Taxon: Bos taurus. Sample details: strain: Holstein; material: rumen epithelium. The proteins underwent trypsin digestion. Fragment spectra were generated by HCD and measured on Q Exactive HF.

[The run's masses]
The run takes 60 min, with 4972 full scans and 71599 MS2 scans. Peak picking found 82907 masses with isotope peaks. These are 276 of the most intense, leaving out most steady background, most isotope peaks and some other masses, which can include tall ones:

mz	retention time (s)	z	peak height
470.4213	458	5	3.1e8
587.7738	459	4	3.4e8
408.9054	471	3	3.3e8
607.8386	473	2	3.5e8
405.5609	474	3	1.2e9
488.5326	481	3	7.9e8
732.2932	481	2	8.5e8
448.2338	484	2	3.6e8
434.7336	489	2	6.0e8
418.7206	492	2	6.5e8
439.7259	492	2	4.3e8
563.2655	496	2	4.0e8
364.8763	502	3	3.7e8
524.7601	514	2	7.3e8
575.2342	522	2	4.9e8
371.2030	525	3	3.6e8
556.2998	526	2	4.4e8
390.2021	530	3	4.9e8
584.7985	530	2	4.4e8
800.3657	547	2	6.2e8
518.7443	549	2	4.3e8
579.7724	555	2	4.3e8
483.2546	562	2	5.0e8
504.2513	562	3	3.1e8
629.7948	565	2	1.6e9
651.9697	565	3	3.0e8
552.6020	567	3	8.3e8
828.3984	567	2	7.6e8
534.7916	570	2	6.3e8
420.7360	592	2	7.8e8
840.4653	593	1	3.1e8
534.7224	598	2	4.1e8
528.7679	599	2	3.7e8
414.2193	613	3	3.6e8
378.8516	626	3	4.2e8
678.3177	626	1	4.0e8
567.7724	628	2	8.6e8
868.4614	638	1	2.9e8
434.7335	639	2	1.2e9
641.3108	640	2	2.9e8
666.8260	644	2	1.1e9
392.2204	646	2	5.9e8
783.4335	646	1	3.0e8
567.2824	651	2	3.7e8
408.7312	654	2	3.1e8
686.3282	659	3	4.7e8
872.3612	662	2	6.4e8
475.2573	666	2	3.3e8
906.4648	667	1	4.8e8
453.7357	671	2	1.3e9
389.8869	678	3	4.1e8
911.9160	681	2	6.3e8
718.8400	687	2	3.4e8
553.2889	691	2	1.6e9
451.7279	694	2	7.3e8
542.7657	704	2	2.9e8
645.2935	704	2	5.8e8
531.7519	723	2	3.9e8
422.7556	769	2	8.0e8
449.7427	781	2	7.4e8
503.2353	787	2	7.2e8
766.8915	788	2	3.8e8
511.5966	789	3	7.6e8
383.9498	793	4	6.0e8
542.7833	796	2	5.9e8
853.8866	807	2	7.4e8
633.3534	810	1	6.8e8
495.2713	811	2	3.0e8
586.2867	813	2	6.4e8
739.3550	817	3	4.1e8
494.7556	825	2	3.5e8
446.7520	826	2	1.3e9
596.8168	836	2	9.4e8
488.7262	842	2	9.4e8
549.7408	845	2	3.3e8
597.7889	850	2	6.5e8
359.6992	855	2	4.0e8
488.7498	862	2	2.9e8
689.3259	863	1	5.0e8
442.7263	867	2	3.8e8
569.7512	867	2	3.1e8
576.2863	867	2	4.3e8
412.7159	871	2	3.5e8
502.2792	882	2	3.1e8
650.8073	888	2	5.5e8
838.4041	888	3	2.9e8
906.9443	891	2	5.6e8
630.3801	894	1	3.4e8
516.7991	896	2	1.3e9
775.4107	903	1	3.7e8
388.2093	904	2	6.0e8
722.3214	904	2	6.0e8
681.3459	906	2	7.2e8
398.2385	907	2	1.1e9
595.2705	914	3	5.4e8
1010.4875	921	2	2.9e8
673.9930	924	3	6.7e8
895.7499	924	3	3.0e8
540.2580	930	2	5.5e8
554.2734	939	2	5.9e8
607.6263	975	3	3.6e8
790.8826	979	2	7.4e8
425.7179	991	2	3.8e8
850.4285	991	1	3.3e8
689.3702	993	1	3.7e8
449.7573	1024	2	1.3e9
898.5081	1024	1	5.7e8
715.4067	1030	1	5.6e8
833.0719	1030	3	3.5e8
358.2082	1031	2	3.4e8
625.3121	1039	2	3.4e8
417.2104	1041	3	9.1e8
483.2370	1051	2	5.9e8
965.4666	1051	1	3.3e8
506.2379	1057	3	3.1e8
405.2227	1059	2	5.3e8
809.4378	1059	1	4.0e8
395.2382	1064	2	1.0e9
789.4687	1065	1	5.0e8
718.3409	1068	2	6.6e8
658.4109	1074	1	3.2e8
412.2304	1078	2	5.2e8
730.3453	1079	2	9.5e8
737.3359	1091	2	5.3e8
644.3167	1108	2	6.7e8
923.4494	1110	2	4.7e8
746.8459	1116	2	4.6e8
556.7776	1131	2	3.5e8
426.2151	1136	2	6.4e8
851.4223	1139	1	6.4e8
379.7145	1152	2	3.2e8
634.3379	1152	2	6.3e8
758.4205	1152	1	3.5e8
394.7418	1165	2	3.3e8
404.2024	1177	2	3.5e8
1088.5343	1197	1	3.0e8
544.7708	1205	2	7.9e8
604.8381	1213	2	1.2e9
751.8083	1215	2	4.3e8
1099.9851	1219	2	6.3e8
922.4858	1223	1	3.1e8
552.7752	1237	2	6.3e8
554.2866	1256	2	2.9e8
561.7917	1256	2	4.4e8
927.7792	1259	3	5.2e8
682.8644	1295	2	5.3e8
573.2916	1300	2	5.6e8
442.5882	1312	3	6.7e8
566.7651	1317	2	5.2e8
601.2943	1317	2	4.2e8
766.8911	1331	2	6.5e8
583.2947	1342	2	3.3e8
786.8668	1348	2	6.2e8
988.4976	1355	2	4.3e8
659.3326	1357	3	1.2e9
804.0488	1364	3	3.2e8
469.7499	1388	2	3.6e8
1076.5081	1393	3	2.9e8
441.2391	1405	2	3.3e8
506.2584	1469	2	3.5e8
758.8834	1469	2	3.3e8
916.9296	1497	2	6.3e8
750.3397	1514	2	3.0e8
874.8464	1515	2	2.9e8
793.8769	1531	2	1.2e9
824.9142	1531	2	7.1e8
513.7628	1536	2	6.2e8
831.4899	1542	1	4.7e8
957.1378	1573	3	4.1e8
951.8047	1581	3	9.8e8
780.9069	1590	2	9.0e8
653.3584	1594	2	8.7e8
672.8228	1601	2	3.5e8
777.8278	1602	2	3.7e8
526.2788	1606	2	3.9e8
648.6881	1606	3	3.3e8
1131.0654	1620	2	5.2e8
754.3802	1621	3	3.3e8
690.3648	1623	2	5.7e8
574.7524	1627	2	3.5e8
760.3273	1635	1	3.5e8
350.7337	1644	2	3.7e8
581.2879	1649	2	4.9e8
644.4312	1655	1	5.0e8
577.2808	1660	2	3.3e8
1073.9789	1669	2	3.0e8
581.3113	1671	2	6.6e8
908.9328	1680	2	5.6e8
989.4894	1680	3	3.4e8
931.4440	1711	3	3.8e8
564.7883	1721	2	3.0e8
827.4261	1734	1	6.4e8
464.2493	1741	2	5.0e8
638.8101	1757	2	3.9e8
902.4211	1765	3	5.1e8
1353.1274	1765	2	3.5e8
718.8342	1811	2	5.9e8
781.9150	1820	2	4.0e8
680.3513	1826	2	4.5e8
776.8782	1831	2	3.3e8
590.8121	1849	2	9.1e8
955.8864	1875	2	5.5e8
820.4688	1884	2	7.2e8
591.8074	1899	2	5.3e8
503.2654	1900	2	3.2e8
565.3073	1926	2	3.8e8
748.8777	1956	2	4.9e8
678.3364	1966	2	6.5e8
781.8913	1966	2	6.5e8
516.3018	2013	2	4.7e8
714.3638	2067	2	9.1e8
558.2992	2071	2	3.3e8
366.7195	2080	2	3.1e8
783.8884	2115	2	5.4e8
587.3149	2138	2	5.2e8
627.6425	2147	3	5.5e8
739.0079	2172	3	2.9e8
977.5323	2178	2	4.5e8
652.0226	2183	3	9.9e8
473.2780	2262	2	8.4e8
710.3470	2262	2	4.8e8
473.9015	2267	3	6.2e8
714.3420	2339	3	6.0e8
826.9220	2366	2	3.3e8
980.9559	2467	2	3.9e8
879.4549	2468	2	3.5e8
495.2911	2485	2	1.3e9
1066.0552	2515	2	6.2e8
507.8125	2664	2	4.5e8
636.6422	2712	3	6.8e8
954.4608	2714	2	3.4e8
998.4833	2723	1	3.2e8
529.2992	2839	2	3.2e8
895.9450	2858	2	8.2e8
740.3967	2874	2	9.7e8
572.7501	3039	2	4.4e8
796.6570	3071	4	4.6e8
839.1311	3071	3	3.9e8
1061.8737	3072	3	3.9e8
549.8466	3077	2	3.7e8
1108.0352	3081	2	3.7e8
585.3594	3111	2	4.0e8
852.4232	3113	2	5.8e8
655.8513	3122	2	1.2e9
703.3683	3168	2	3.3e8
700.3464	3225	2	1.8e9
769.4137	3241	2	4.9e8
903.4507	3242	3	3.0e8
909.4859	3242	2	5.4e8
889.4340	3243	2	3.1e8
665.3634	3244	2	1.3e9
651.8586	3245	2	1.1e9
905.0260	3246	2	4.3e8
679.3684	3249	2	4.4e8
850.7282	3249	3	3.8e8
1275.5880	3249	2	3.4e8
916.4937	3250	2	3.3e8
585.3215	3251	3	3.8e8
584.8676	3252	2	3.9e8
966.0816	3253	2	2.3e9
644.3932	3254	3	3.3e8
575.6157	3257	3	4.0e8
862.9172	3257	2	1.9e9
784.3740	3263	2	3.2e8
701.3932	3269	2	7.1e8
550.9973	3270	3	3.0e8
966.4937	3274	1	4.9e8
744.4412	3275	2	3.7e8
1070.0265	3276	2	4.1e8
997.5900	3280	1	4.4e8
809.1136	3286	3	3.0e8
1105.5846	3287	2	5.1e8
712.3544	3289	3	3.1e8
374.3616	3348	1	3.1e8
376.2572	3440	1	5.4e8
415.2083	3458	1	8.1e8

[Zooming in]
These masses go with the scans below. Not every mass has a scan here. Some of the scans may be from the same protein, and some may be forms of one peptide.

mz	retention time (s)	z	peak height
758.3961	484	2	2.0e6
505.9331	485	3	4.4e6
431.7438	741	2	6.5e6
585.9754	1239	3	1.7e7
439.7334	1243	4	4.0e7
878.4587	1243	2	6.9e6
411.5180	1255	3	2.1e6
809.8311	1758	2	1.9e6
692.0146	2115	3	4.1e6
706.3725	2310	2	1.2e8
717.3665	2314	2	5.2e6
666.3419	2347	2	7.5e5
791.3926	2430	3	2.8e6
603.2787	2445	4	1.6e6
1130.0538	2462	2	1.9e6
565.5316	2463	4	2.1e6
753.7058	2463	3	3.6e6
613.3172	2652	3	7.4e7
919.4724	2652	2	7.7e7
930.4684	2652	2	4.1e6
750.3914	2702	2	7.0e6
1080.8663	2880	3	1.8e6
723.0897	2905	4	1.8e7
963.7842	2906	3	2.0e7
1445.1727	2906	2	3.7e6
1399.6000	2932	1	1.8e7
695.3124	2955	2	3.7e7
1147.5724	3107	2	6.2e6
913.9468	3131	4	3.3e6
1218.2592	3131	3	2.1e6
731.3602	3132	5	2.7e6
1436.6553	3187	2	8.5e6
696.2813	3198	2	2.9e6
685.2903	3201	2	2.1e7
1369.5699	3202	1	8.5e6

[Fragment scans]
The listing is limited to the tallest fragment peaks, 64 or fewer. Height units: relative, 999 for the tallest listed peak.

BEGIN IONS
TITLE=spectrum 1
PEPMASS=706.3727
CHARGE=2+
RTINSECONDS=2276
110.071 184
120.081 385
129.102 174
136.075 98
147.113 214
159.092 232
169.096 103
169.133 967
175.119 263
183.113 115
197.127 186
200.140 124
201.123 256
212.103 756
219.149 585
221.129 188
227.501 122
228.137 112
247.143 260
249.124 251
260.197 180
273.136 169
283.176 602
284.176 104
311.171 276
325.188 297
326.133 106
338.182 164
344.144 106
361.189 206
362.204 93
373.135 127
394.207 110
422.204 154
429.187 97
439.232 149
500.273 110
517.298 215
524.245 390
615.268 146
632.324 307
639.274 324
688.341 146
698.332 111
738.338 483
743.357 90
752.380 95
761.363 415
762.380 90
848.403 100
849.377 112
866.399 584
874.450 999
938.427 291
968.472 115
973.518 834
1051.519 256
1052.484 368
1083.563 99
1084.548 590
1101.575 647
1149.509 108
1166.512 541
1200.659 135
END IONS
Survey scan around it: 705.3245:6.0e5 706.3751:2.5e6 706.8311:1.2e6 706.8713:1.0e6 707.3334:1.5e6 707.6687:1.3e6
Assignments: y1 +K 147.113, y2 +L 260.197, y4 +QE 517.298, y5 +D 632.324, y6 +E 761.363, y7 +L 874.450, y8 +V 973.518, y9 +Q 1101.575, b3 +GGP 212.103, b4 +V 311.171, b5 +Q 439.232, y1-H2O 129.102, y4-NH3 500.273, y6-H2O 743.357, y9-H2O 1083.563, y9-NH3 1084.548, b5-NH3 422.204, a4 283.176, int(PVQ) 325.188, int(EDQ) 373.135
Proposed peptide: GGPVQVLEDQELK
ID confidence: firm, 99%
Other possibilities: n/a
Source protein: Methanethiol oxidase (SELENBP1, Q2KJ32)
Apparently also in the isolation window: FVNWQVDGEYR, 2+, precursor 706.83. Ions: y1 175.119, b2 247.143, y2 338.182, b3 361.189, y4 524.245, y5 639.274, y6 738.338, y7 866.399, y8 1052.484

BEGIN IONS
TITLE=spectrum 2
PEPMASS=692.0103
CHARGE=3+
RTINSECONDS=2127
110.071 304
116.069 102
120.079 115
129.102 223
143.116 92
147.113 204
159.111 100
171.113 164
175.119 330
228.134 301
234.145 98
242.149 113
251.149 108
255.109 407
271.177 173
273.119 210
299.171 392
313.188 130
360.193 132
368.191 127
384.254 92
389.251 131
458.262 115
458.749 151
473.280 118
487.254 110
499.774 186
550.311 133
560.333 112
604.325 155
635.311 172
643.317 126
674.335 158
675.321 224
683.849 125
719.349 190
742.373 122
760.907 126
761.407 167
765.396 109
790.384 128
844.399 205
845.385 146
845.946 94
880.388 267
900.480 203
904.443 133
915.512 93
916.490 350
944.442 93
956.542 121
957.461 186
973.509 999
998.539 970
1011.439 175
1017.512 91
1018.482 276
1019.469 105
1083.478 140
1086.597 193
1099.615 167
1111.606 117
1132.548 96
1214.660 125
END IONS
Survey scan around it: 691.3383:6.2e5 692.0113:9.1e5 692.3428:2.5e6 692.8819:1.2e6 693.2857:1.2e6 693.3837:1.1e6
Assignments: y1 +R 175.119, y3 +GQ 360.193, y4 +I 473.280, y5 +M 604.325, y6 +N(deam) 719.349, y7 +A 790.384, y8 +N 904.443, y9 +N 1018.482, b8 844.399, b9 +I 957.461, Imm-H 110.071
Proposed peptide: GATLSHYNIVNNAN(deam)MIGQR
ID confidence: firm, 98%
Other possibilities: n/a
Source protein: Medium-chain acyl-CoA ligase ACSF2, mitochondrial (ACSF2, Q17QJ1)

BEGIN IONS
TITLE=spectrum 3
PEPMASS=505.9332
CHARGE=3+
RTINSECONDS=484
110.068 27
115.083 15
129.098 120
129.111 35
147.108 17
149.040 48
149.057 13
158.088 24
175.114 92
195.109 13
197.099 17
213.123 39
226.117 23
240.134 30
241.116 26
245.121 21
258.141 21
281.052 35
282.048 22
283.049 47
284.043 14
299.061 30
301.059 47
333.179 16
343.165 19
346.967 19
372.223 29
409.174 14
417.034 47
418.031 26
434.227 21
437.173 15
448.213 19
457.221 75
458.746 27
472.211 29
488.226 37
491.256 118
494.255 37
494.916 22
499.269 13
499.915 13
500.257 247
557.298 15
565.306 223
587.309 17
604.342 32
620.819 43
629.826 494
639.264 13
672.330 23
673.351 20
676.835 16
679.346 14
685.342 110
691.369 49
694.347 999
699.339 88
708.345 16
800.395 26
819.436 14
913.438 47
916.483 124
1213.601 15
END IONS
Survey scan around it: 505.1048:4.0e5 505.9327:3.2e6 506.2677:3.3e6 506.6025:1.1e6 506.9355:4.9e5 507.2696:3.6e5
Assignments: y5 491.256, y6 +L 604.342, y7 +S 691.369, y8 +Q 819.436, y9 +P 916.483, y9 2+ 458.746, y11 2+ +GR 565.306, y12 2+ +E 629.826, y13 2+ +E 694.347, b2 +KE 258.141, y2-NH3 245.121, y6-NH3 587.309, y7-H2O 673.351, y12-H2O 2+ 620.819, y13-H2O 2+ 685.342, b2-H2O 240.134, b2-NH3 241.116, b6-H2O 679.346, b8-NH3 2+ 448.213, precursor-NH3 3+ 500.257, int(PQ) 226.117, int(EEGR) 472.211, Imm-R 129.111
Proposed peptide: KEEGRPQSLGTASR
ID confidence: firm, 99%
Other possibilities: n/a
Source protein: Nuclear mitotic apparatus protein 1 (NUMA1, F1N7I5)

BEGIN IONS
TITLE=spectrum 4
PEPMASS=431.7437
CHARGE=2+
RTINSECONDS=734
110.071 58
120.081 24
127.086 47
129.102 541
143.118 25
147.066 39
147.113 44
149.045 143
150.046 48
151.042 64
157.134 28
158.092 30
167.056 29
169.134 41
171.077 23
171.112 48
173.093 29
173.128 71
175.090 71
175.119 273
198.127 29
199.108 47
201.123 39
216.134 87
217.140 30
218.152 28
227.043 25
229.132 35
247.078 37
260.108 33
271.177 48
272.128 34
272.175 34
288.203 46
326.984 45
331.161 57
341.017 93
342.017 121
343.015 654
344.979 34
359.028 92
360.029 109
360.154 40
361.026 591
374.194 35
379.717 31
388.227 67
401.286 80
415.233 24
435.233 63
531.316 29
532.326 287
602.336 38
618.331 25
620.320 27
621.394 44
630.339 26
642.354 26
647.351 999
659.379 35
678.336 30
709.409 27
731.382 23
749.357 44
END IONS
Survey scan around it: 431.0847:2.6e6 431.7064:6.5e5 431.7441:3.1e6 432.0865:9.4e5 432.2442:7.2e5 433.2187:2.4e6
Assignments: y1 +R 175.119, y2 +I 288.203, y3 +I 401.286, y4 +M 532.326, y5 +D 647.351, y6 2+ +K 388.227, b2 +SK 216.134, b3 +D 331.161, y1-NH3 158.092, y2-NH3 271.177, y6-NH3 2+ 379.717, b2-NH3 199.108
Proposed peptide: SKDMIIR
ID confidence: firm, 98%
Other possibilities: n/a
Source protein: Medium-chain acyl-CoA ligase ACSF2, mitochondrial (ACSF2, Q17QJ1) (or a close relative)

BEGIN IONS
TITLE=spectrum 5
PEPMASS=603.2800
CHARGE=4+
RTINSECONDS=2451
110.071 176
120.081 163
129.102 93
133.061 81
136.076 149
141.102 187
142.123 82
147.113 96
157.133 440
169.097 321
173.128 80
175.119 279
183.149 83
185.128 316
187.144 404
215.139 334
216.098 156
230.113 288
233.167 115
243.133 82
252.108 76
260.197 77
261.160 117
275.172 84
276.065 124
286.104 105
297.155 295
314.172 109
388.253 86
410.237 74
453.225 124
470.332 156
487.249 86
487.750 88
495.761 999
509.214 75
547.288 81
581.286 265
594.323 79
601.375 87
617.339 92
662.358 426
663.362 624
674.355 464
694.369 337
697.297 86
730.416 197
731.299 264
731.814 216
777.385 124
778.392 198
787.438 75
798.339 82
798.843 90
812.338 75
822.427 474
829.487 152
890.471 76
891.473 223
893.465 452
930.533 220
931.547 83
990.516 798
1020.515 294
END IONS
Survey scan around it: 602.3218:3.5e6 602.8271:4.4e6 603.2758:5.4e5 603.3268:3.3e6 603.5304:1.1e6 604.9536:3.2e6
Assignments: y1 +R 175.119, y5 617.339, y6 +G 674.355, y7 +L 787.438, b2 +FL 261.160, b15 2+ 812.338, a2 233.167, Imm-H 110.071, Imm-F 120.081
Proposed peptide: FLHNPAADQGFVGC(cam)ALGSNIQR with a calcium ion in place of two protons (+37.947 Da); the site is not settled
ID confidence: tentative, 40%
Other possibilities: n/a
Source protein: Methanethiol oxidase (SELENBP1, Q2KJ32), if the peptide is right

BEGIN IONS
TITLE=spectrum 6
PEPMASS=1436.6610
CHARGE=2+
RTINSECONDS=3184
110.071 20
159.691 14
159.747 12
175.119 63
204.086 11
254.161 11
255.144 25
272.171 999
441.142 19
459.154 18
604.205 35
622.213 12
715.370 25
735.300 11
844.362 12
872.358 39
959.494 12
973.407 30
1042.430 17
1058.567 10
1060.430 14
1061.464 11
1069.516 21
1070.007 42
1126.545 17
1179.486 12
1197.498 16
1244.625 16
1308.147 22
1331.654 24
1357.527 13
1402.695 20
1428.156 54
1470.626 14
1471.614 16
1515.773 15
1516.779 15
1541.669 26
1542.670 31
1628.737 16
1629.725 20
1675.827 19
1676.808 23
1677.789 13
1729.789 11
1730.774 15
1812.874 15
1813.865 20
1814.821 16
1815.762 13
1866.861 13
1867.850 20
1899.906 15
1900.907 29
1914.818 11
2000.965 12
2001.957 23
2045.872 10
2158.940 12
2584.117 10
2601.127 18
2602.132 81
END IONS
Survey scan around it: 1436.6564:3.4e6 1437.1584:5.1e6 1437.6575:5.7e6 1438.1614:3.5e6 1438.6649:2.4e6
Assignments: y1 +R 175.119, y2 +P 272.171, y7 715.370, y9 +MI 959.494, y10 +V 1058.567, y12 +GE 1244.625, y13 +S 1331.654, y14 +A 1402.695, y15 +L 1515.773, y16 +C(cam) 1675.827, y17 +H 1812.874, y18 +S 1899.906, y19 +T 2000.965, y20 2+ +H 1069.516, b4 459.154, b5 +Y 622.213, b6 +L 735.300, b7 +H 872.358, b8 +T 973.407, b9 +S 1060.430, b10 +H 1197.498, b11 +C(cam) 1357.527, b12 +L 1470.626, b13 +A 1541.669, b24 2601.127, y2-H2O 254.161, y2-NH3 255.144, b4-H2O 441.142, b5-H2O 604.205, b9-H2O 1042.430, b10-H2O 1179.486, a7 844.362, precursor-NH3 2+ 1428.156, Imm-H 110.071, y15 M+1 1516.779, b13 M+1 1542.670, y17 M+1 1813.865, y18 M+1 1900.907, y19 M+1 2001.957
Proposed peptide: C(pyrocam)DLSYLHTSHC(cam)LASGEVMISALGDPR
ID confidence: fair, 70%
Other possibilities: n/a
Source protein: Methanethiol oxidase (SELENBP1, Q2KJ32), if the peptide is right

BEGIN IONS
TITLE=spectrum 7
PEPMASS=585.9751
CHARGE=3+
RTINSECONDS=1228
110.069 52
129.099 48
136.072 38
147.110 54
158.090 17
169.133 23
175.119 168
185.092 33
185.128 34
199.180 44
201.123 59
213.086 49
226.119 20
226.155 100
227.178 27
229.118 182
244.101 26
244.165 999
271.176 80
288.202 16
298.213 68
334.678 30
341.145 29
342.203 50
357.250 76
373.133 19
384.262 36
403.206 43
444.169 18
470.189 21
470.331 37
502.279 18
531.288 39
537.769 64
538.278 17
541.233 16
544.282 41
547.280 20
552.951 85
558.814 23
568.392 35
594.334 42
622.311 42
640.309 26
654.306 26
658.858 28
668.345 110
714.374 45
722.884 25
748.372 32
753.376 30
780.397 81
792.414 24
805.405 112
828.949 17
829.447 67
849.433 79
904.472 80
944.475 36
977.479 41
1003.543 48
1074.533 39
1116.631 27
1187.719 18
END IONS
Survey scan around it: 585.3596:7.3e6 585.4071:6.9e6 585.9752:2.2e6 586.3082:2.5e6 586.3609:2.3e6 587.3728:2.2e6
Assignments: y1 +R 175.119, y2 +I 288.202, y4 +EN 531.288, y5 +H 668.345, y5 2+ 334.678, y6 +H 805.405, y6 2+ 403.206, y7 +V 904.472, y8 +V 1003.543, y8 2+ 502.279, y9 +L 1116.631, y9 2+ 558.814, y10 2+ +A 594.334, y11 2+ +E 658.858, y12 2+ +Q 722.884, y13 2+ +D 780.397, y14 3+ +P 552.951, b7 753.376, y1-NH3 158.090, y2-NH3 271.176, y12-NH3 2+ 714.374, a2 169.133, int(PDQ) 341.145, int(DQE) 373.133, int(DQEA) 444.169, int(PDQE) 470.189, int(PDQEAL) 654.306
Proposed peptide: VPDQEALVVHHENIR
ID confidence: firm, 99%
Other possibilities: n/a
Source protein: Medium-chain acyl-CoA ligase ACSF2, mitochondrial (ACSF2, Q17QJ1)

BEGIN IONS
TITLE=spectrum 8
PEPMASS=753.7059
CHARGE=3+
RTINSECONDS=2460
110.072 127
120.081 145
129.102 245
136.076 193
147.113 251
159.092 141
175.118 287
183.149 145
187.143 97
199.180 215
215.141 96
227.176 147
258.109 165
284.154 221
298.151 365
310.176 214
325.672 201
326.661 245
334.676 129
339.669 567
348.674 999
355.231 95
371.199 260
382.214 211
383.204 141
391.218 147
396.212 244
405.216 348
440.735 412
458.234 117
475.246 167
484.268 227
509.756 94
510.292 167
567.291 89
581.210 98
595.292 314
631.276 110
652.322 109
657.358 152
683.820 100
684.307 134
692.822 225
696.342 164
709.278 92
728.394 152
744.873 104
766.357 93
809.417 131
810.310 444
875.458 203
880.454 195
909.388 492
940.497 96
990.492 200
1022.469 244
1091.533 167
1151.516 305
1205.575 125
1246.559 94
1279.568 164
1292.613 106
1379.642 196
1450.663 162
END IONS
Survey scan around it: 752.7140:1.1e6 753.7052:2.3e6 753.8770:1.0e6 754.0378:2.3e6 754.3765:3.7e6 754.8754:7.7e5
Assignments: y1 +K 147.113, y2 +Y 310.176, y4 +SL 510.292, y5 +F 657.358, y6 +A 728.394, y7 +F 875.458, y8 +D 990.492, y9 +T 1091.533, y10 +N 1205.575, y11 +S 1292.613, y12 +S 1379.642, y13 +A 1450.663, b3 +RVD 371.199, b4 +S 458.234, b5 +H 595.292, b5 2+ 298.151, b6 +T 696.342, b6 2+ 348.674, b7 +L 809.417, b7 2+ 405.216, b8 +A 880.454, b8 2+ 440.735, b13 2+ 692.822, b14 2+ +F 766.357, y1-H2O 129.102, b2-NH3 2+ 120.081, b6-H2O 2+ 339.669, b7-H2O 2+ 396.212, b9-H2O 2+ 475.246, b13-H2O 2+ 683.820, b13-NH3 2+ 684.307, Imm-H 110.072, Imm-Y 136.076
Proposed peptide: RVDSHTLASSNTDFAFSLYK
ID confidence: firm, 99%
Other possibilities: n/a
Source protein: Serpin A3-5 (SERPINA3-5, A2I7N1)

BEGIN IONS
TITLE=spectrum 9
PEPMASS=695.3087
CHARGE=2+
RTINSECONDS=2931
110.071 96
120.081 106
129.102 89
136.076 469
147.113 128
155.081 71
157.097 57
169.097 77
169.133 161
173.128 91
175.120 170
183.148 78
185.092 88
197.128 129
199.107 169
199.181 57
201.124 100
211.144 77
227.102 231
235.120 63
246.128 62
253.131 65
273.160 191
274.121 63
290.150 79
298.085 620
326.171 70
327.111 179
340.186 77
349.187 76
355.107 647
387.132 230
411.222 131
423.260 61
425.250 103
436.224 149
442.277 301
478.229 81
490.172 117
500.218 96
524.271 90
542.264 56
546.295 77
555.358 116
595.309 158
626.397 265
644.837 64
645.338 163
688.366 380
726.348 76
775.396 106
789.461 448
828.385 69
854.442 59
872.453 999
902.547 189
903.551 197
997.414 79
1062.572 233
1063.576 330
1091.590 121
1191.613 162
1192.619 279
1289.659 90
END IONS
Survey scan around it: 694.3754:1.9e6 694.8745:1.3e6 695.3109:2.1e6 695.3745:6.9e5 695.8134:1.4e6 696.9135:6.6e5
Assignments: y1 +K 147.113, y3 +AM 349.187, y4 +E 478.229, y6 +PL 688.366, y7 +S 775.396, y8 +P 872.453, y11 2+ +PGY 595.309, b3 +C(pyrocam)GP 298.085, b4 +G 355.107, y1-H2O 129.102, y8-H2O 854.442, a4 327.111, int(PLE) 340.186, int(PLEA) 411.222, int(PSPLE) 524.271, int(PLEAM) 542.264, Imm-Y 136.076
Proposed peptide: C(pyrocam)GPGYPSPLEAMK
ID confidence: fair, 75%
Other possibilities: n/a
Source protein: Methanethiol oxidase (SELENBP1, Q2KJ32), if the peptide is right

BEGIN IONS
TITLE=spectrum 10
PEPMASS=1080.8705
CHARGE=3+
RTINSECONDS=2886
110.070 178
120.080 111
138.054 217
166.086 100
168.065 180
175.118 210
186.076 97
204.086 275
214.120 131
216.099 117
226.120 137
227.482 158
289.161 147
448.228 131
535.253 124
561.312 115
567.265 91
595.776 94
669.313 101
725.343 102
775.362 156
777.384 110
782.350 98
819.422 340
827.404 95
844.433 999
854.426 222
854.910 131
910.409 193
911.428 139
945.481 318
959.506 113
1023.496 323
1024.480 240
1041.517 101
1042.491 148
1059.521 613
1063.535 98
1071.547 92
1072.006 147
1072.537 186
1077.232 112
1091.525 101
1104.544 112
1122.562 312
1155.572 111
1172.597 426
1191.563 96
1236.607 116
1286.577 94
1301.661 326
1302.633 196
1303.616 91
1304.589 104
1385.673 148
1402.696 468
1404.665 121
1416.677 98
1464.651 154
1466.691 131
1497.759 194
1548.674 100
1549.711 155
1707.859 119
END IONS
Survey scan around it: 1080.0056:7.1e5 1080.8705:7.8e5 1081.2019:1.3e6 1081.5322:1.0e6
Assignments: y1 +R 175.118, y3 +C(cam)I 448.228, y4 +L 561.312, y7 +PGE 844.433, y8 +T 945.481, y9 +N 1059.521, y10 +L 1172.597, y11 +E 1301.661, y12 +T 1402.696, y27 2+ 1497.759, b7 782.350, b8 +Q 910.409, b9 +I 1023.496, b10 +V 1122.562, b11 +N 1236.607, b13 +TE 1466.691, b20 2+ 1091.525, y7-NH3 827.404, y9-H2O 1041.517, y9-NH3 1042.491, y10-NH3 1155.572, y12-NH3 1385.673, b10-H2O 1104.544, b13-NH3 2+ 725.343, b14-H2O 1549.711, b14-H2O 2+ 775.362, b17-NH3 2+ 911.428, int(VN) 214.120, int(NT) 216.099, Imm-H 110.070
Proposed peptide: VM(ox)PHTEAQIVNTETGTLTELNTPGELC(cam)IR
ID confidence: firm, 99%
Other possibilities: n/a
Source protein: Medium-chain acyl-CoA ligase ACSF2, mitochondrial (ACSF2, Q17QJ1)

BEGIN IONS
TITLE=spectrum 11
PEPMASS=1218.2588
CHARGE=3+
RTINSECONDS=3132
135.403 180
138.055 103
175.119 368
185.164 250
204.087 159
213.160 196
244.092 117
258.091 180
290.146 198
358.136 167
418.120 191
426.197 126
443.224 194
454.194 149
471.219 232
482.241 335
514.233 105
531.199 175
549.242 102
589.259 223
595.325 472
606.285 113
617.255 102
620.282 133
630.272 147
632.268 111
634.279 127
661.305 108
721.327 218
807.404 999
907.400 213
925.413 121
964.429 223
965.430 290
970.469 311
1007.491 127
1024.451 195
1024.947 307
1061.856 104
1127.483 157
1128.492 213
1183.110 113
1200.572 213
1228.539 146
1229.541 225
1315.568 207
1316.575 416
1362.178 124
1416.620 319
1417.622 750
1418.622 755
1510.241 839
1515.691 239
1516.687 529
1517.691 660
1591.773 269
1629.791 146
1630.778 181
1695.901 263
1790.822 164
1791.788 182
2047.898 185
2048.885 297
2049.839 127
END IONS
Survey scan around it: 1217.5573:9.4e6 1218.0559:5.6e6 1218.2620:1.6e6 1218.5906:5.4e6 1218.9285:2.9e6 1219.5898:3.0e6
Assignments: y1 +R 175.119, y2 +D 290.146, y15 1695.901, y20 2+ 1183.110, y26 2+ 1510.241, y27 2+ +Y 1591.773, b3 +GGE 244.092, b4 +N 358.136, b5 +I 471.219, b6 +Y 634.279, b5-NH3 454.194, b6-NH3 617.255, b13-H2O 1417.622, b13-NH3 1418.622, a5 443.224, a6 606.285
Proposed peptide: GGENIYPAELEDFFHTHPQVQEVQVVGVKDDR
ID confidence: good, 90%
Other possibilities: n/a
Source protein: Medium-chain acyl-CoA ligase ACSF2, mitochondrial (ACSF2, Q17QJ1)

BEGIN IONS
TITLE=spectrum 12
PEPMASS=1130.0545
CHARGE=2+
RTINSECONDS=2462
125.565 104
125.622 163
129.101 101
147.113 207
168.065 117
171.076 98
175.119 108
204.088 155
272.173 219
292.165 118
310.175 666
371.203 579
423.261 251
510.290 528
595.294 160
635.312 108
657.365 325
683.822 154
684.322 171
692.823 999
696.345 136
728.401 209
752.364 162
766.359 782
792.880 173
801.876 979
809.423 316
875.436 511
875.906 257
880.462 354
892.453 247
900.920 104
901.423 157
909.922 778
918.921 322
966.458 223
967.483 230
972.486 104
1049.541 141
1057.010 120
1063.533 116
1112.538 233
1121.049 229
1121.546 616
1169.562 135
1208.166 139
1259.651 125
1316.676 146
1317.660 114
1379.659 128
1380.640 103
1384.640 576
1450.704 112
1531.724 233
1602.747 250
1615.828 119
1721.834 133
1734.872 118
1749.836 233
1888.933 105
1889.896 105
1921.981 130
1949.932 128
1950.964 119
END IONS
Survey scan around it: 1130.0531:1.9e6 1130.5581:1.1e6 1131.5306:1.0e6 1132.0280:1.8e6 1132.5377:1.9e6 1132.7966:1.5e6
The same neutral mass as scan 8, in a different charge state and at about the same time. The peaks in common include that scan's b13 2+, b14 2+, y1, y2, y4, y5, y6 and y12.
Assignments: y1 +K 147.113, y2 +Y 310.175, y3 +L 423.261, y4 +S 510.290, y5 +F 657.365, y6 +A 728.401, y12 1379.659, y13 +A 1450.704, y17 1888.933, b3 +RVD 371.203, b5 +SH 595.294, b6 +T 696.345, b7 +L 809.423, b8 +A 880.462, b9 +S 967.483, b12 2+ +SNT 635.312, b13 +D 1384.640, b13 2+ 692.823, b14 +F 1531.724, b14 2+ 766.359, b15 +A 1602.747, b15 2+ 801.876, b16 +F 1749.836, b17 2+ +S 918.921, b18 +L 1949.932, b19 2+ +Y 1057.010, y1-H2O 129.101, y2-H2O 292.165, y8-H2O 972.486, b13-H2O 2+ 683.822, b13-NH3 2+ 684.322, b15-H2O 2+ 792.880, b17-H2O 2+ 909.922, b18-H2O 2+ 966.458, precursor-H2O 2+ 1121.049, precursor-NH3 2+ 1121.546
Proposed peptide: RVDSHTLASSNTDFAFSLYK
ID confidence: firm, 99%
Other possibilities: n/a
Source protein: Serpin A3-5 (SERPINA3-5, A2I7N1)

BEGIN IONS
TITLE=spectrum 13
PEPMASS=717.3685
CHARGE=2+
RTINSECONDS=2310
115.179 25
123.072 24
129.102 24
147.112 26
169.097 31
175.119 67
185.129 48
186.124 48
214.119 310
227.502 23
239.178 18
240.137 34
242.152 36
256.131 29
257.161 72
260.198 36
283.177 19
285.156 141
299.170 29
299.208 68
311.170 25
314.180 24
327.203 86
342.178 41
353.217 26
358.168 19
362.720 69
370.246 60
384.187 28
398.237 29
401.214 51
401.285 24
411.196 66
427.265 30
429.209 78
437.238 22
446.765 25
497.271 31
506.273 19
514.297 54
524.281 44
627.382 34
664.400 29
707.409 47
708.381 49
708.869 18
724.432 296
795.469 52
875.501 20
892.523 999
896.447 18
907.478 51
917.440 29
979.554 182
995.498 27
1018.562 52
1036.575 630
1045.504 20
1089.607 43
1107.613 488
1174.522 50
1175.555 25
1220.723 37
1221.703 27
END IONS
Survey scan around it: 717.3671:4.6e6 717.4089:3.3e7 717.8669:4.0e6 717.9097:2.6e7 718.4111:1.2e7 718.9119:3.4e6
Assignments: y1 +K 147.112, y2 +L 260.198, y7 896.447, y8 +V 995.498, b4 311.170, b9 917.440, b10 +Q 1045.504, b11 +E 1174.522, y1-H2O 129.102, a4 283.177
Proposed peptide: GGPVQVLEDQELK with a sodium ion in place of a proton (+21.982 Da); the site is not settled
ID confidence: tentative, 40%
Other possibilities: n/a
Source protein: Methanethiol oxidase (SELENBP1, Q2KJ32), if the peptide is right

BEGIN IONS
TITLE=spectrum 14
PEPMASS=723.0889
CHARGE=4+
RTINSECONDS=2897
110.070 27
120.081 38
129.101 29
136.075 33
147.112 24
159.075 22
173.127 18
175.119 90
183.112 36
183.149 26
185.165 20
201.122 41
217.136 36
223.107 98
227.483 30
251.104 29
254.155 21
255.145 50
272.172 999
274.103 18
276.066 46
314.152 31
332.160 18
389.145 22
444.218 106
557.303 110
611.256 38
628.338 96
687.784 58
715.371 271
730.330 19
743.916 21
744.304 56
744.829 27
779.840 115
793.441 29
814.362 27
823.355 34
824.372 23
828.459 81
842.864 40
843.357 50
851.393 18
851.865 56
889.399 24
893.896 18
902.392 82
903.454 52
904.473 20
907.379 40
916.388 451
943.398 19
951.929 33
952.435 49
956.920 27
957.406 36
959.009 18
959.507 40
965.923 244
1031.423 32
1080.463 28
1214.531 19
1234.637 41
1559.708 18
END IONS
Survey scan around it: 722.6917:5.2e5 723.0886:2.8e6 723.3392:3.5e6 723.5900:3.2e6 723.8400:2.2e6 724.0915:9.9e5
Assignments: y1 +R 175.119, y2 +P 272.172, y4 +GD 444.218, y5 +L 557.303, y6 +A 628.338, y7 +S 715.371, y8 +I 828.459, y9 +M 959.507, b2 +C(cam)D 276.066, b3 +L 389.145, b7 889.399, b10 +TSH 1214.531, b11 2+ +C(cam) 687.784, b13 2+ +LA 779.840, b14 2+ +S 823.355, b15 2+ +G 851.865, b16 2+ +E 916.388, b16 3+ 611.256, b17 2+ +V 965.923, y2-NH3 255.145, b14-H2O 2+ 814.362, b15-H2O 2+ 842.864, b16-H2O 2+ 907.379, b17-H2O 2+ 956.920, int(AS) 159.075, int(LS-CO) 173.127, int(LS-H2O) 183.112, int(LS) 201.122, int(SY-CO) 223.107, int(SY) 251.104, int(SGE) 274.103, int(MIS-H2O) 314.152, int(MIS) 332.160, Imm-H 110.070, Imm-Y 136.075
Proposed peptide: C(cam)DLSYLHTSHC(cam)LASGEVMISALGDPR
ID confidence: firm, 99%
Other possibilities: n/a
Source protein: Methanethiol oxidase (SELENBP1, Q2KJ32)

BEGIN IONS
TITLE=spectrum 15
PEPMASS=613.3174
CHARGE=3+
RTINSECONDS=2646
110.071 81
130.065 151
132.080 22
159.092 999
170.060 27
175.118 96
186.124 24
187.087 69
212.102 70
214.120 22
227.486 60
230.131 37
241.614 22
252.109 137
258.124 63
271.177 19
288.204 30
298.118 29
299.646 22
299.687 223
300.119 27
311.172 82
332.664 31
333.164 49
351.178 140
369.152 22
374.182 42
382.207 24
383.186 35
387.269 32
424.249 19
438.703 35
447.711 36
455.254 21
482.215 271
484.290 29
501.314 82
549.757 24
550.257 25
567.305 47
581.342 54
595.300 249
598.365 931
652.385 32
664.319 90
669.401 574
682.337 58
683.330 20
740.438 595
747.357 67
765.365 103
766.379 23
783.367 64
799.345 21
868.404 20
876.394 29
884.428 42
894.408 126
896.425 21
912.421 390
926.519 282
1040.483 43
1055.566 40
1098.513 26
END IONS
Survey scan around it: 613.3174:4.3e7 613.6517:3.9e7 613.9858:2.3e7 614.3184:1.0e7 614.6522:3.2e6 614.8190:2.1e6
Assignments: y1 +R 175.118, y2 +L 288.204, y3 +V 387.269, y4 +N 501.314, y5 +P 598.365, y5 2+ 299.687, y6 +A 669.401, y7 +A 740.438, y8 +W 926.519, y9 +E 1055.566, b2 +HN 252.109, b3 +V 351.178, b4 +M 482.215, b4 2+ 241.614, b5 +I 595.300, b6 +S 682.337, b7 +T 783.367, b8 +E 912.421, b9 +W 1098.513, b9 2+ 549.757, y2-NH3 271.177, y4-NH3 484.290, y5-NH3 581.342, y6-NH3 652.385, y8-NH3 2+ 455.254, b3-H2O 333.164, b6-H2O 664.319, b6-H2O 2+ 332.664, b7-H2O 765.365, b7-H2O 2+ 383.186, b8-H2O 894.408, b8-H2O 2+ 447.711, a5 567.305, a8 884.428, int(NV-CO) 186.124, int(PN) 212.102, int(NV) 214.120, int(WA) 258.124, int(PNV) 311.172, int(APNV) 382.207, Imm-H 110.071, Imm-W 159.092, b9 2+ M+1 550.257
Proposed peptide: HNVMISTEWAAPNVLR
ID confidence: firm, 99%
Other possibilities: n/a
Source protein: Methanethiol oxidase (SELENBP1, Q2KJ32)

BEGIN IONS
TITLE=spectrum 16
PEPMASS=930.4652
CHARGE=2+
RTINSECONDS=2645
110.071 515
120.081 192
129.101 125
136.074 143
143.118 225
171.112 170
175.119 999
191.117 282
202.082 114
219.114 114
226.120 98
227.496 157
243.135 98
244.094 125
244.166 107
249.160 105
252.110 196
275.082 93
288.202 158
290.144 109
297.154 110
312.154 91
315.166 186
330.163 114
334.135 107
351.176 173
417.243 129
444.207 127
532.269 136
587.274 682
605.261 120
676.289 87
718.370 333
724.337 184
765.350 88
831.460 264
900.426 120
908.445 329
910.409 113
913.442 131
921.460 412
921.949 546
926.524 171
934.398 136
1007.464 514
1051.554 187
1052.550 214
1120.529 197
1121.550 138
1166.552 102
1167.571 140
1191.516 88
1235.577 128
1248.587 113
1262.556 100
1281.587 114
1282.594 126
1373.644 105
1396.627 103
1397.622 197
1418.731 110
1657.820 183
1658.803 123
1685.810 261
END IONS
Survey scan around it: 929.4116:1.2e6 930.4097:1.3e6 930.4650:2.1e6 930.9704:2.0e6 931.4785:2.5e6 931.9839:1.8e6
Assignments: y1 +R 175.119, y2 +L 288.202, y8 926.524, b2 +HN 252.110, b3 +V 351.176, b8 934.398, b10 +WA 1191.516, b11 +A 1262.556, b15 1685.810, y11-NH3 1248.587, precursor-H2O 2+ 921.460, precursor-NH3 2+ 921.949, Imm-H 110.071
Proposed peptide: HNVMISTEWAAPNVLR and a sodium ion in place of a proton (+21.982 Da), position not fixed by the fragments
ID confidence: tentative, 40%
Other possibilities: n/a
Source protein: Methanethiol oxidase (SELENBP1, Q2KJ32), if the peptide is right

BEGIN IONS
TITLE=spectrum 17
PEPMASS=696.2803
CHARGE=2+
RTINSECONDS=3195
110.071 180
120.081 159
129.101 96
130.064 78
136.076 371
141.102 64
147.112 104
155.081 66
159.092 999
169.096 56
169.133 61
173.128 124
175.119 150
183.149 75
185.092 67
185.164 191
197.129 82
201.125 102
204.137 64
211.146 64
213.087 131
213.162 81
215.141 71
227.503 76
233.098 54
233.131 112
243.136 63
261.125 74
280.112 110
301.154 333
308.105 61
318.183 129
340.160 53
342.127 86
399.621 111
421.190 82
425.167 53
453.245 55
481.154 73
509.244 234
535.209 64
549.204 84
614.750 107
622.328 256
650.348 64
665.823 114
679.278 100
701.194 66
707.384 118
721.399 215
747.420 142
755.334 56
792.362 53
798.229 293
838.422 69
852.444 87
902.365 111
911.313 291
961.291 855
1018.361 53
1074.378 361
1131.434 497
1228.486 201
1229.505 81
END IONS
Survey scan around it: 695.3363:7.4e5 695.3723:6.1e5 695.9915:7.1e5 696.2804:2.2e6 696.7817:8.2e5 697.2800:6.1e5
Assignments: y2 +WL 318.183, y7 902.365, y10 +GGD 1131.434, y11 +P 1228.486, b2 +YP 261.125, b9 961.291, b10 +I 1074.378, a2 233.131, Imm-Y 136.076, Imm-W 159.092
Proposed peptide: YPGGDC(cam)SSDIWL with a sodium ion in place of a proton (+21.982 Da); the site is not settled
ID confidence: tentative, 40%
Other possibilities: n/a
Source protein: Methanethiol oxidase (SELENBP1, Q2KJ32), if the peptide is right

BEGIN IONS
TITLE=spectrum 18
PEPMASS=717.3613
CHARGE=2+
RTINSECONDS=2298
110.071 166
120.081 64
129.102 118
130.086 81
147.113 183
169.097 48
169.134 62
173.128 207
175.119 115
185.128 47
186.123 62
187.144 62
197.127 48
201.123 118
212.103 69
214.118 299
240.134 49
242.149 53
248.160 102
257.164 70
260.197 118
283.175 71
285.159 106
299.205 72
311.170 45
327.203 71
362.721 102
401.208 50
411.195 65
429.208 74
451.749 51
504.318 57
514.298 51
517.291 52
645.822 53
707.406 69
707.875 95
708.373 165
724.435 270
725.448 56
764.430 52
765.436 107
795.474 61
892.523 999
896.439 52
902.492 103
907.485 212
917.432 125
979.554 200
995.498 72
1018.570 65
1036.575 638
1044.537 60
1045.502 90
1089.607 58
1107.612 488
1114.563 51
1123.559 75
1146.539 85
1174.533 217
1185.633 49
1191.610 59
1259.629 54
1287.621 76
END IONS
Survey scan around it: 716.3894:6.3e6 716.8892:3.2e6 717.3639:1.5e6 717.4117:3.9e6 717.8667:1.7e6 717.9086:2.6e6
Relative to scan 1, the neutral mass is about 21.98 Da heavier. Recurring here: that scan's b3, b4, y1, y2 and y4. Shifted by that mass: scan 1's y7 to 896.439, y8 to 995.498, y9 to 1123.559.
Assignments: y1 +K 147.113, y2 +L 260.197, y4 +QE 517.291, y7 +LED(na) 896.439, y8 +V 995.498, y9 +Q 1123.559, b3 +GGP 212.103, b4 +V 311.170, b9 917.432, b10 +Q 1045.502, b11 +E 1174.533, b12 +L 1287.621, y1-H2O 129.102, y1-NH3 130.086, a4 283.175, a11 1146.539, a12 1259.629
Proposed peptide: GGPVQVLEDQELK and a sodium ion in place of a proton (+21.982 Da), position not fixed by the fragments
ID confidence: good, 90%
Other possibilities: n/a
Source protein: Methanethiol oxidase (SELENBP1, Q2KJ32)

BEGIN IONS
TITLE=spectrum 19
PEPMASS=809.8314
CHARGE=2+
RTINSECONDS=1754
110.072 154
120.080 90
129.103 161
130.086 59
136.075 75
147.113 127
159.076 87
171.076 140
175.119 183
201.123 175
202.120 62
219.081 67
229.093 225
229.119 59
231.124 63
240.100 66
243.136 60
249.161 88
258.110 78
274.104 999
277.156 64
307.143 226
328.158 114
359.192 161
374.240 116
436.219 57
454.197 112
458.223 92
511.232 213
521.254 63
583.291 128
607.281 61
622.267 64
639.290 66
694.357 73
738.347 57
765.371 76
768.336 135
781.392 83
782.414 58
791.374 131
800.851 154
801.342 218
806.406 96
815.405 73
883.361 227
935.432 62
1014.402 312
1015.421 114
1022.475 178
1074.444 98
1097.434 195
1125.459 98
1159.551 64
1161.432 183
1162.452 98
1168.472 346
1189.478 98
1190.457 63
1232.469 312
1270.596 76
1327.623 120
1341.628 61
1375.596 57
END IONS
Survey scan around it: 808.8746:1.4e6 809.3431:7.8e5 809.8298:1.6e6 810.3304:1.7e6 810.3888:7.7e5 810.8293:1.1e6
Assignments: y1 +K 147.113, y2 +C(cam) 307.143, y4 +GF 511.232, y5 +Q 639.290, y6 +E 768.336, y7 +D 883.361, y8 +M 1014.402, y9 +M(ox) 1161.432, y10 +A 1232.469, b2 +TG 159.076, b3 +D 274.104, b5 +IA 458.223, y1-H2O 129.103, y1-NH3 130.086, y5-NH3 622.267, y9-CH4SO 1097.434, y10-CH4SO 1168.472, Imm-F 120.080
Proposed peptide: TGDIAM(ox)MDEQGFC(cam)K
ID confidence: good, 95%
Other possibilities: n/a
Source protein: Medium-chain acyl-CoA ligase ACSF2, mitochondrial (ACSF2, Q17QJ1)

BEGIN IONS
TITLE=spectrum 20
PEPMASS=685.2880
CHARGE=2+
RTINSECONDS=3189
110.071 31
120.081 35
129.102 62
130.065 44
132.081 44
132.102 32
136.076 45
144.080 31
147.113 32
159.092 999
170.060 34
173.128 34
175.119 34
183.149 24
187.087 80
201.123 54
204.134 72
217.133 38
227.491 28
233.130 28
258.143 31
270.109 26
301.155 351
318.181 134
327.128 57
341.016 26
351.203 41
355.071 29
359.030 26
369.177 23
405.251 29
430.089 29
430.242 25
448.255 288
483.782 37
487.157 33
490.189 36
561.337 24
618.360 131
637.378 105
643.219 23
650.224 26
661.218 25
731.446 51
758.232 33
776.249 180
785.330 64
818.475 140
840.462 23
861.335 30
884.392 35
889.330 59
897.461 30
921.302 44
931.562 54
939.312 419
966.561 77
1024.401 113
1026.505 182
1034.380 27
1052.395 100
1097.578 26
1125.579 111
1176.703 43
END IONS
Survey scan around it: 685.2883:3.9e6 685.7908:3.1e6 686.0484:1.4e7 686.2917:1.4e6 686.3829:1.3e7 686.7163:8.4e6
Assignments: y1 +L 132.102, y2 +W 318.181, b5 490.189, b6 +C(cam) 650.224, b9 +SSD 939.312, b10 +I 1052.395, b9-H2O 921.302, b10-H2O 1034.380, a2 233.130, a10 1024.401, int(PGGD) 327.128, int(PGGDC(cam)) 487.157, Imm-Y 136.076, Imm-W 159.092
Proposed peptide: YPGGDC(cam)SSDIWL
ID confidence: good, 90%
Other possibilities: n/a
Source protein: Methanethiol oxidase (SELENBP1, Q2KJ32)
Apparently also in the isolation window: KLPGDVTEGEVISLGLPFGK, 3+, precursor 686.05. Ions: y1 147.113, y2 204.134, y3 351.203, y4 448.255, y5 561.337, y6 618.360, y7 731.446, y8 818.475, b9 897.461, y9 931.562, b10 1026.505, b11 1125.579

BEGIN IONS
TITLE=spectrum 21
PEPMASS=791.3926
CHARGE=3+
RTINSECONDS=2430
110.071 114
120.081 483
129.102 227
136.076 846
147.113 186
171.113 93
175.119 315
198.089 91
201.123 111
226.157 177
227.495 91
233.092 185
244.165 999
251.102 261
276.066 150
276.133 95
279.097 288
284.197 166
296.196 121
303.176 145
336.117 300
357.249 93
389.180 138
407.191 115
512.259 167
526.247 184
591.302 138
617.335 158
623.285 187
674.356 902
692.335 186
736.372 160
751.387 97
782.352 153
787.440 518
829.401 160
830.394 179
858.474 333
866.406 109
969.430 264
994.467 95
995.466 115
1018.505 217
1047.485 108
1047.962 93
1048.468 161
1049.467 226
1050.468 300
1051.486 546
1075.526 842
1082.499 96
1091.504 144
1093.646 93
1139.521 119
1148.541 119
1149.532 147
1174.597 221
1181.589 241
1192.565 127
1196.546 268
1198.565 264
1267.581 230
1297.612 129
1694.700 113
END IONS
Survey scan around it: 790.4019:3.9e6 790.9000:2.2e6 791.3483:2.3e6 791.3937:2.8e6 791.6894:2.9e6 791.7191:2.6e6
Assignments: y1 +R 175.119, y2 +Q 303.176, y5 +SNI 617.335, y6 +G 674.356, y7 +L 787.440, y8 +A 858.474, y9 +C(cam) 1018.505, y10 +G 1075.526, y11 +V 1174.597, b4 512.259, b7 +PAA 751.387, b8 +D 866.406, b9 +Q 994.467, b10 +G 1051.486, b10 2+ 526.247, b11 +F 1198.565, b12 +V 1297.612, y20-H2O 2+ 1047.485, b5-H2O 591.302, int(LG) 171.113, Imm-H 110.071, Imm-F 120.081, b9 M+1 995.466
Proposed peptide: FLHNPAADQGFVGC(cam)ALGSNIQR
ID confidence: firm, 99%
Other possibilities: n/a
Source protein: Methanethiol oxidase (SELENBP1, Q2KJ32)

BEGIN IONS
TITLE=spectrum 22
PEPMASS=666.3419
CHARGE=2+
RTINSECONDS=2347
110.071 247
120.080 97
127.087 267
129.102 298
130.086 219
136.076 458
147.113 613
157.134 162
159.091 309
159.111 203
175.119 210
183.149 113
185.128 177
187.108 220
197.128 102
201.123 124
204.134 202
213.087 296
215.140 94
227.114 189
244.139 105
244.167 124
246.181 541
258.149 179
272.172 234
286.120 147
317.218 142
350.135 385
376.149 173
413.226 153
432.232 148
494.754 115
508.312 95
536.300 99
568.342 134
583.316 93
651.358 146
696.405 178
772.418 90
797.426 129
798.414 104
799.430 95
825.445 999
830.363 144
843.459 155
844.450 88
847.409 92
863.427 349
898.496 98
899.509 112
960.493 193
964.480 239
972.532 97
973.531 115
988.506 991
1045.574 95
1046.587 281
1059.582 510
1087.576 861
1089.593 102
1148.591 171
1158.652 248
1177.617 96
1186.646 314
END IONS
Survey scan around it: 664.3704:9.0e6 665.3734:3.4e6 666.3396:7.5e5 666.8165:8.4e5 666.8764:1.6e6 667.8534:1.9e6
Assignments: y1 +K 147.113, y2 +P 244.167, y7 772.418, y8 +A 843.459, b2 +PD 213.087, b3 +Y 376.149, y1-H2O 129.102, y1-NH3 130.086, y8-H2O 825.445, y8-H2O 2+ 413.226, Imm-Y 136.076
Proposed peptide: PDYLATVDVNPK
ID confidence: firm, 99%
Other possibilities: n/a
Source protein: Methanethiol oxidase (SELENBP1, Q2KJ32)

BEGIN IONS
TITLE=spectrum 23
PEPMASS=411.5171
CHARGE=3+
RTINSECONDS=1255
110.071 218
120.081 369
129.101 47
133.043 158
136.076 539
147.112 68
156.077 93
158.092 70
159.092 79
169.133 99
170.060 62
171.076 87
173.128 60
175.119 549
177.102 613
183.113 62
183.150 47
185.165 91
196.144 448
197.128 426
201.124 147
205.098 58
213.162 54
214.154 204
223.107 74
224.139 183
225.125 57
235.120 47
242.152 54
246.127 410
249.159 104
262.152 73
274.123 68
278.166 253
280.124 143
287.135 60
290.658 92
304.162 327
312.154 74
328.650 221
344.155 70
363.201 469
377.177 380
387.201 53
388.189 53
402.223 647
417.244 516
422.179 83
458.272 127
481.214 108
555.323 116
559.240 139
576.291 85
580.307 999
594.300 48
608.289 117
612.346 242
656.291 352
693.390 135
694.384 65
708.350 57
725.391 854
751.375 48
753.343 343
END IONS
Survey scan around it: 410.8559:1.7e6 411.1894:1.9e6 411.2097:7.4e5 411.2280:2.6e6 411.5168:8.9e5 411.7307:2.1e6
Assignments: y1 +H 156.077, y3 +TS 344.155, y4 +H 481.214, y5 +L 594.300, y5-H2O 576.291, a1 133.043, Imm-H 110.071, Imm-Y 136.076
Proposed peptide: C(cam)DLSYLHTSH
ID confidence: tentative, 40%
Other possibilities: n/a
Source protein: Methanethiol oxidase (SELENBP1, Q2KJ32), if the peptide is right

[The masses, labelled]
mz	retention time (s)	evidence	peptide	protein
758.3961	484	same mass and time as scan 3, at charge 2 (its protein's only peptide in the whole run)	KEEGRPQSLGTASR	NUMA1 (rests on one peptide)
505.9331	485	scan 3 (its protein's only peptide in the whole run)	KEEGRPQSLGTASR	NUMA1 (rests on one peptide)
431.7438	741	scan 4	SKDMIIR	ACSF2 (or a close relative)
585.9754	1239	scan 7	VPDQEALVVHHENIR	ACSF2
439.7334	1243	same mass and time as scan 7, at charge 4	VPDQEALVVHHENIR	ACSF2
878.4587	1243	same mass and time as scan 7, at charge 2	VPDQEALVVHHENIR	ACSF2
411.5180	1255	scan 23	C(cam)DLSYLHTSH (only a guess)	SELENBP1, if the peptide is right
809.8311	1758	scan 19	TGDIAM(ox)MDEQGFC(cam)K	ACSF2
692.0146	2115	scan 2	GATLSHYNIVNNAN(deam)MIGQR	ACSF2
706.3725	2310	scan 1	GGPVQVLEDQELK	SELENBP1
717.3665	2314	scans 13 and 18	GGPVQVLEDQELK with a sodium ion in place of a proton (+21.982 Da); the site is not settled	SELENBP1
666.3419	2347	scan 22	PDYLATVDVNPK	SELENBP1
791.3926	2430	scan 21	FLHNPAADQGFVGC(cam)ALGSNIQR	SELENBP1
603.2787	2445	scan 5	FLHNPAADQGFVGC(cam)ALGSNIQR, carrying a calcium ion in place of two protons (+37.947 Da) at an undetermined site (only a guess)	SELENBP1, if the peptide is right
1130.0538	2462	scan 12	RVDSHTLASSNTDFAFSLYK	SERPINA3-5
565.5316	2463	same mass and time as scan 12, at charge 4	RVDSHTLASSNTDFAFSLYK	SERPINA3-5
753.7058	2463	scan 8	RVDSHTLASSNTDFAFSLYK	SERPINA3-5
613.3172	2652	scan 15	HNVMISTEWAAPNVLR	SELENBP1
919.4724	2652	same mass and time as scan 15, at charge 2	HNVMISTEWAAPNVLR	SELENBP1
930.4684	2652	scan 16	HNVMISTEWAAPNVLR and a sodium ion in place of a proton (+21.982 Da), position not fixed by the fragments (only a guess)	SELENBP1, if the peptide is right
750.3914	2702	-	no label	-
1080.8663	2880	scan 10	VM(ox)PHTEAQIVNTETGTLTELNTPGELC(cam)IR	ACSF2
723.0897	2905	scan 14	C(cam)DLSYLHTSHC(cam)LASGEVMISALGDPR	SELENBP1
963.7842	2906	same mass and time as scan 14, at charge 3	C(cam)DLSYLHTSHC(cam)LASGEVMISALGDPR	SELENBP1
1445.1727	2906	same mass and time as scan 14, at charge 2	C(cam)DLSYLHTSHC(cam)LASGEVMISALGDPR	SELENBP1
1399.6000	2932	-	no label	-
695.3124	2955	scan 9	C(pyrocam)GPGYPSPLEAMK (uncertain)	SELENBP1, if the peptide is right
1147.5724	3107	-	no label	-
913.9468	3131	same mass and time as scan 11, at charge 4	GGENIYPAELEDFFHTHPQVQEVQVVGVKDDR	ACSF2
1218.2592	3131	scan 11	GGENIYPAELEDFFHTHPQVQEVQVVGVKDDR	ACSF2
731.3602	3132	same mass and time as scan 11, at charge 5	GGENIYPAELEDFFHTHPQVQEVQVVGVKDDR	ACSF2
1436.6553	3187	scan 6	C(pyrocam)DLSYLHTSHC(cam)LASGEVMISALGDPR (uncertain)	SELENBP1, if the peptide is right
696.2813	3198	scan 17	YPGGDC(cam)SSDIWL plus a sodium ion in place of a proton (+21.982 Da), site not determined (only a guess)	SELENBP1, if the peptide is right
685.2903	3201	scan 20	YPGGDC(cam)SSDIWL	SELENBP1
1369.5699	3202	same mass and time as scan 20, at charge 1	YPGGDC(cam)SSDIWL	SELENBP1

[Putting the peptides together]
- Scans 1, 14, 15, 18, 20, 21 and 22: 6 peptides of Methanethiol oxidase (SELENBP1, Q2KJ32). These scans cover residues 41-52, 131-156, 196-211, 255-276, 358-370 and 461-472 of its 472 residues. Scans 5, 6, 9, 13, 16, 17 and 23 may belong here too.
- Scans 2, 4, 7, 10, 11 and 19: 6 peptides of Medium-chain acyl-CoA ligase ACSF2, mitochondrial (ACSF2, Q17QJ1). These scans cover residues 85-99, 272-290, 436-464, 491-504 and 509-547 of its 615 residues. 1 of the peptides could also come from a close relative.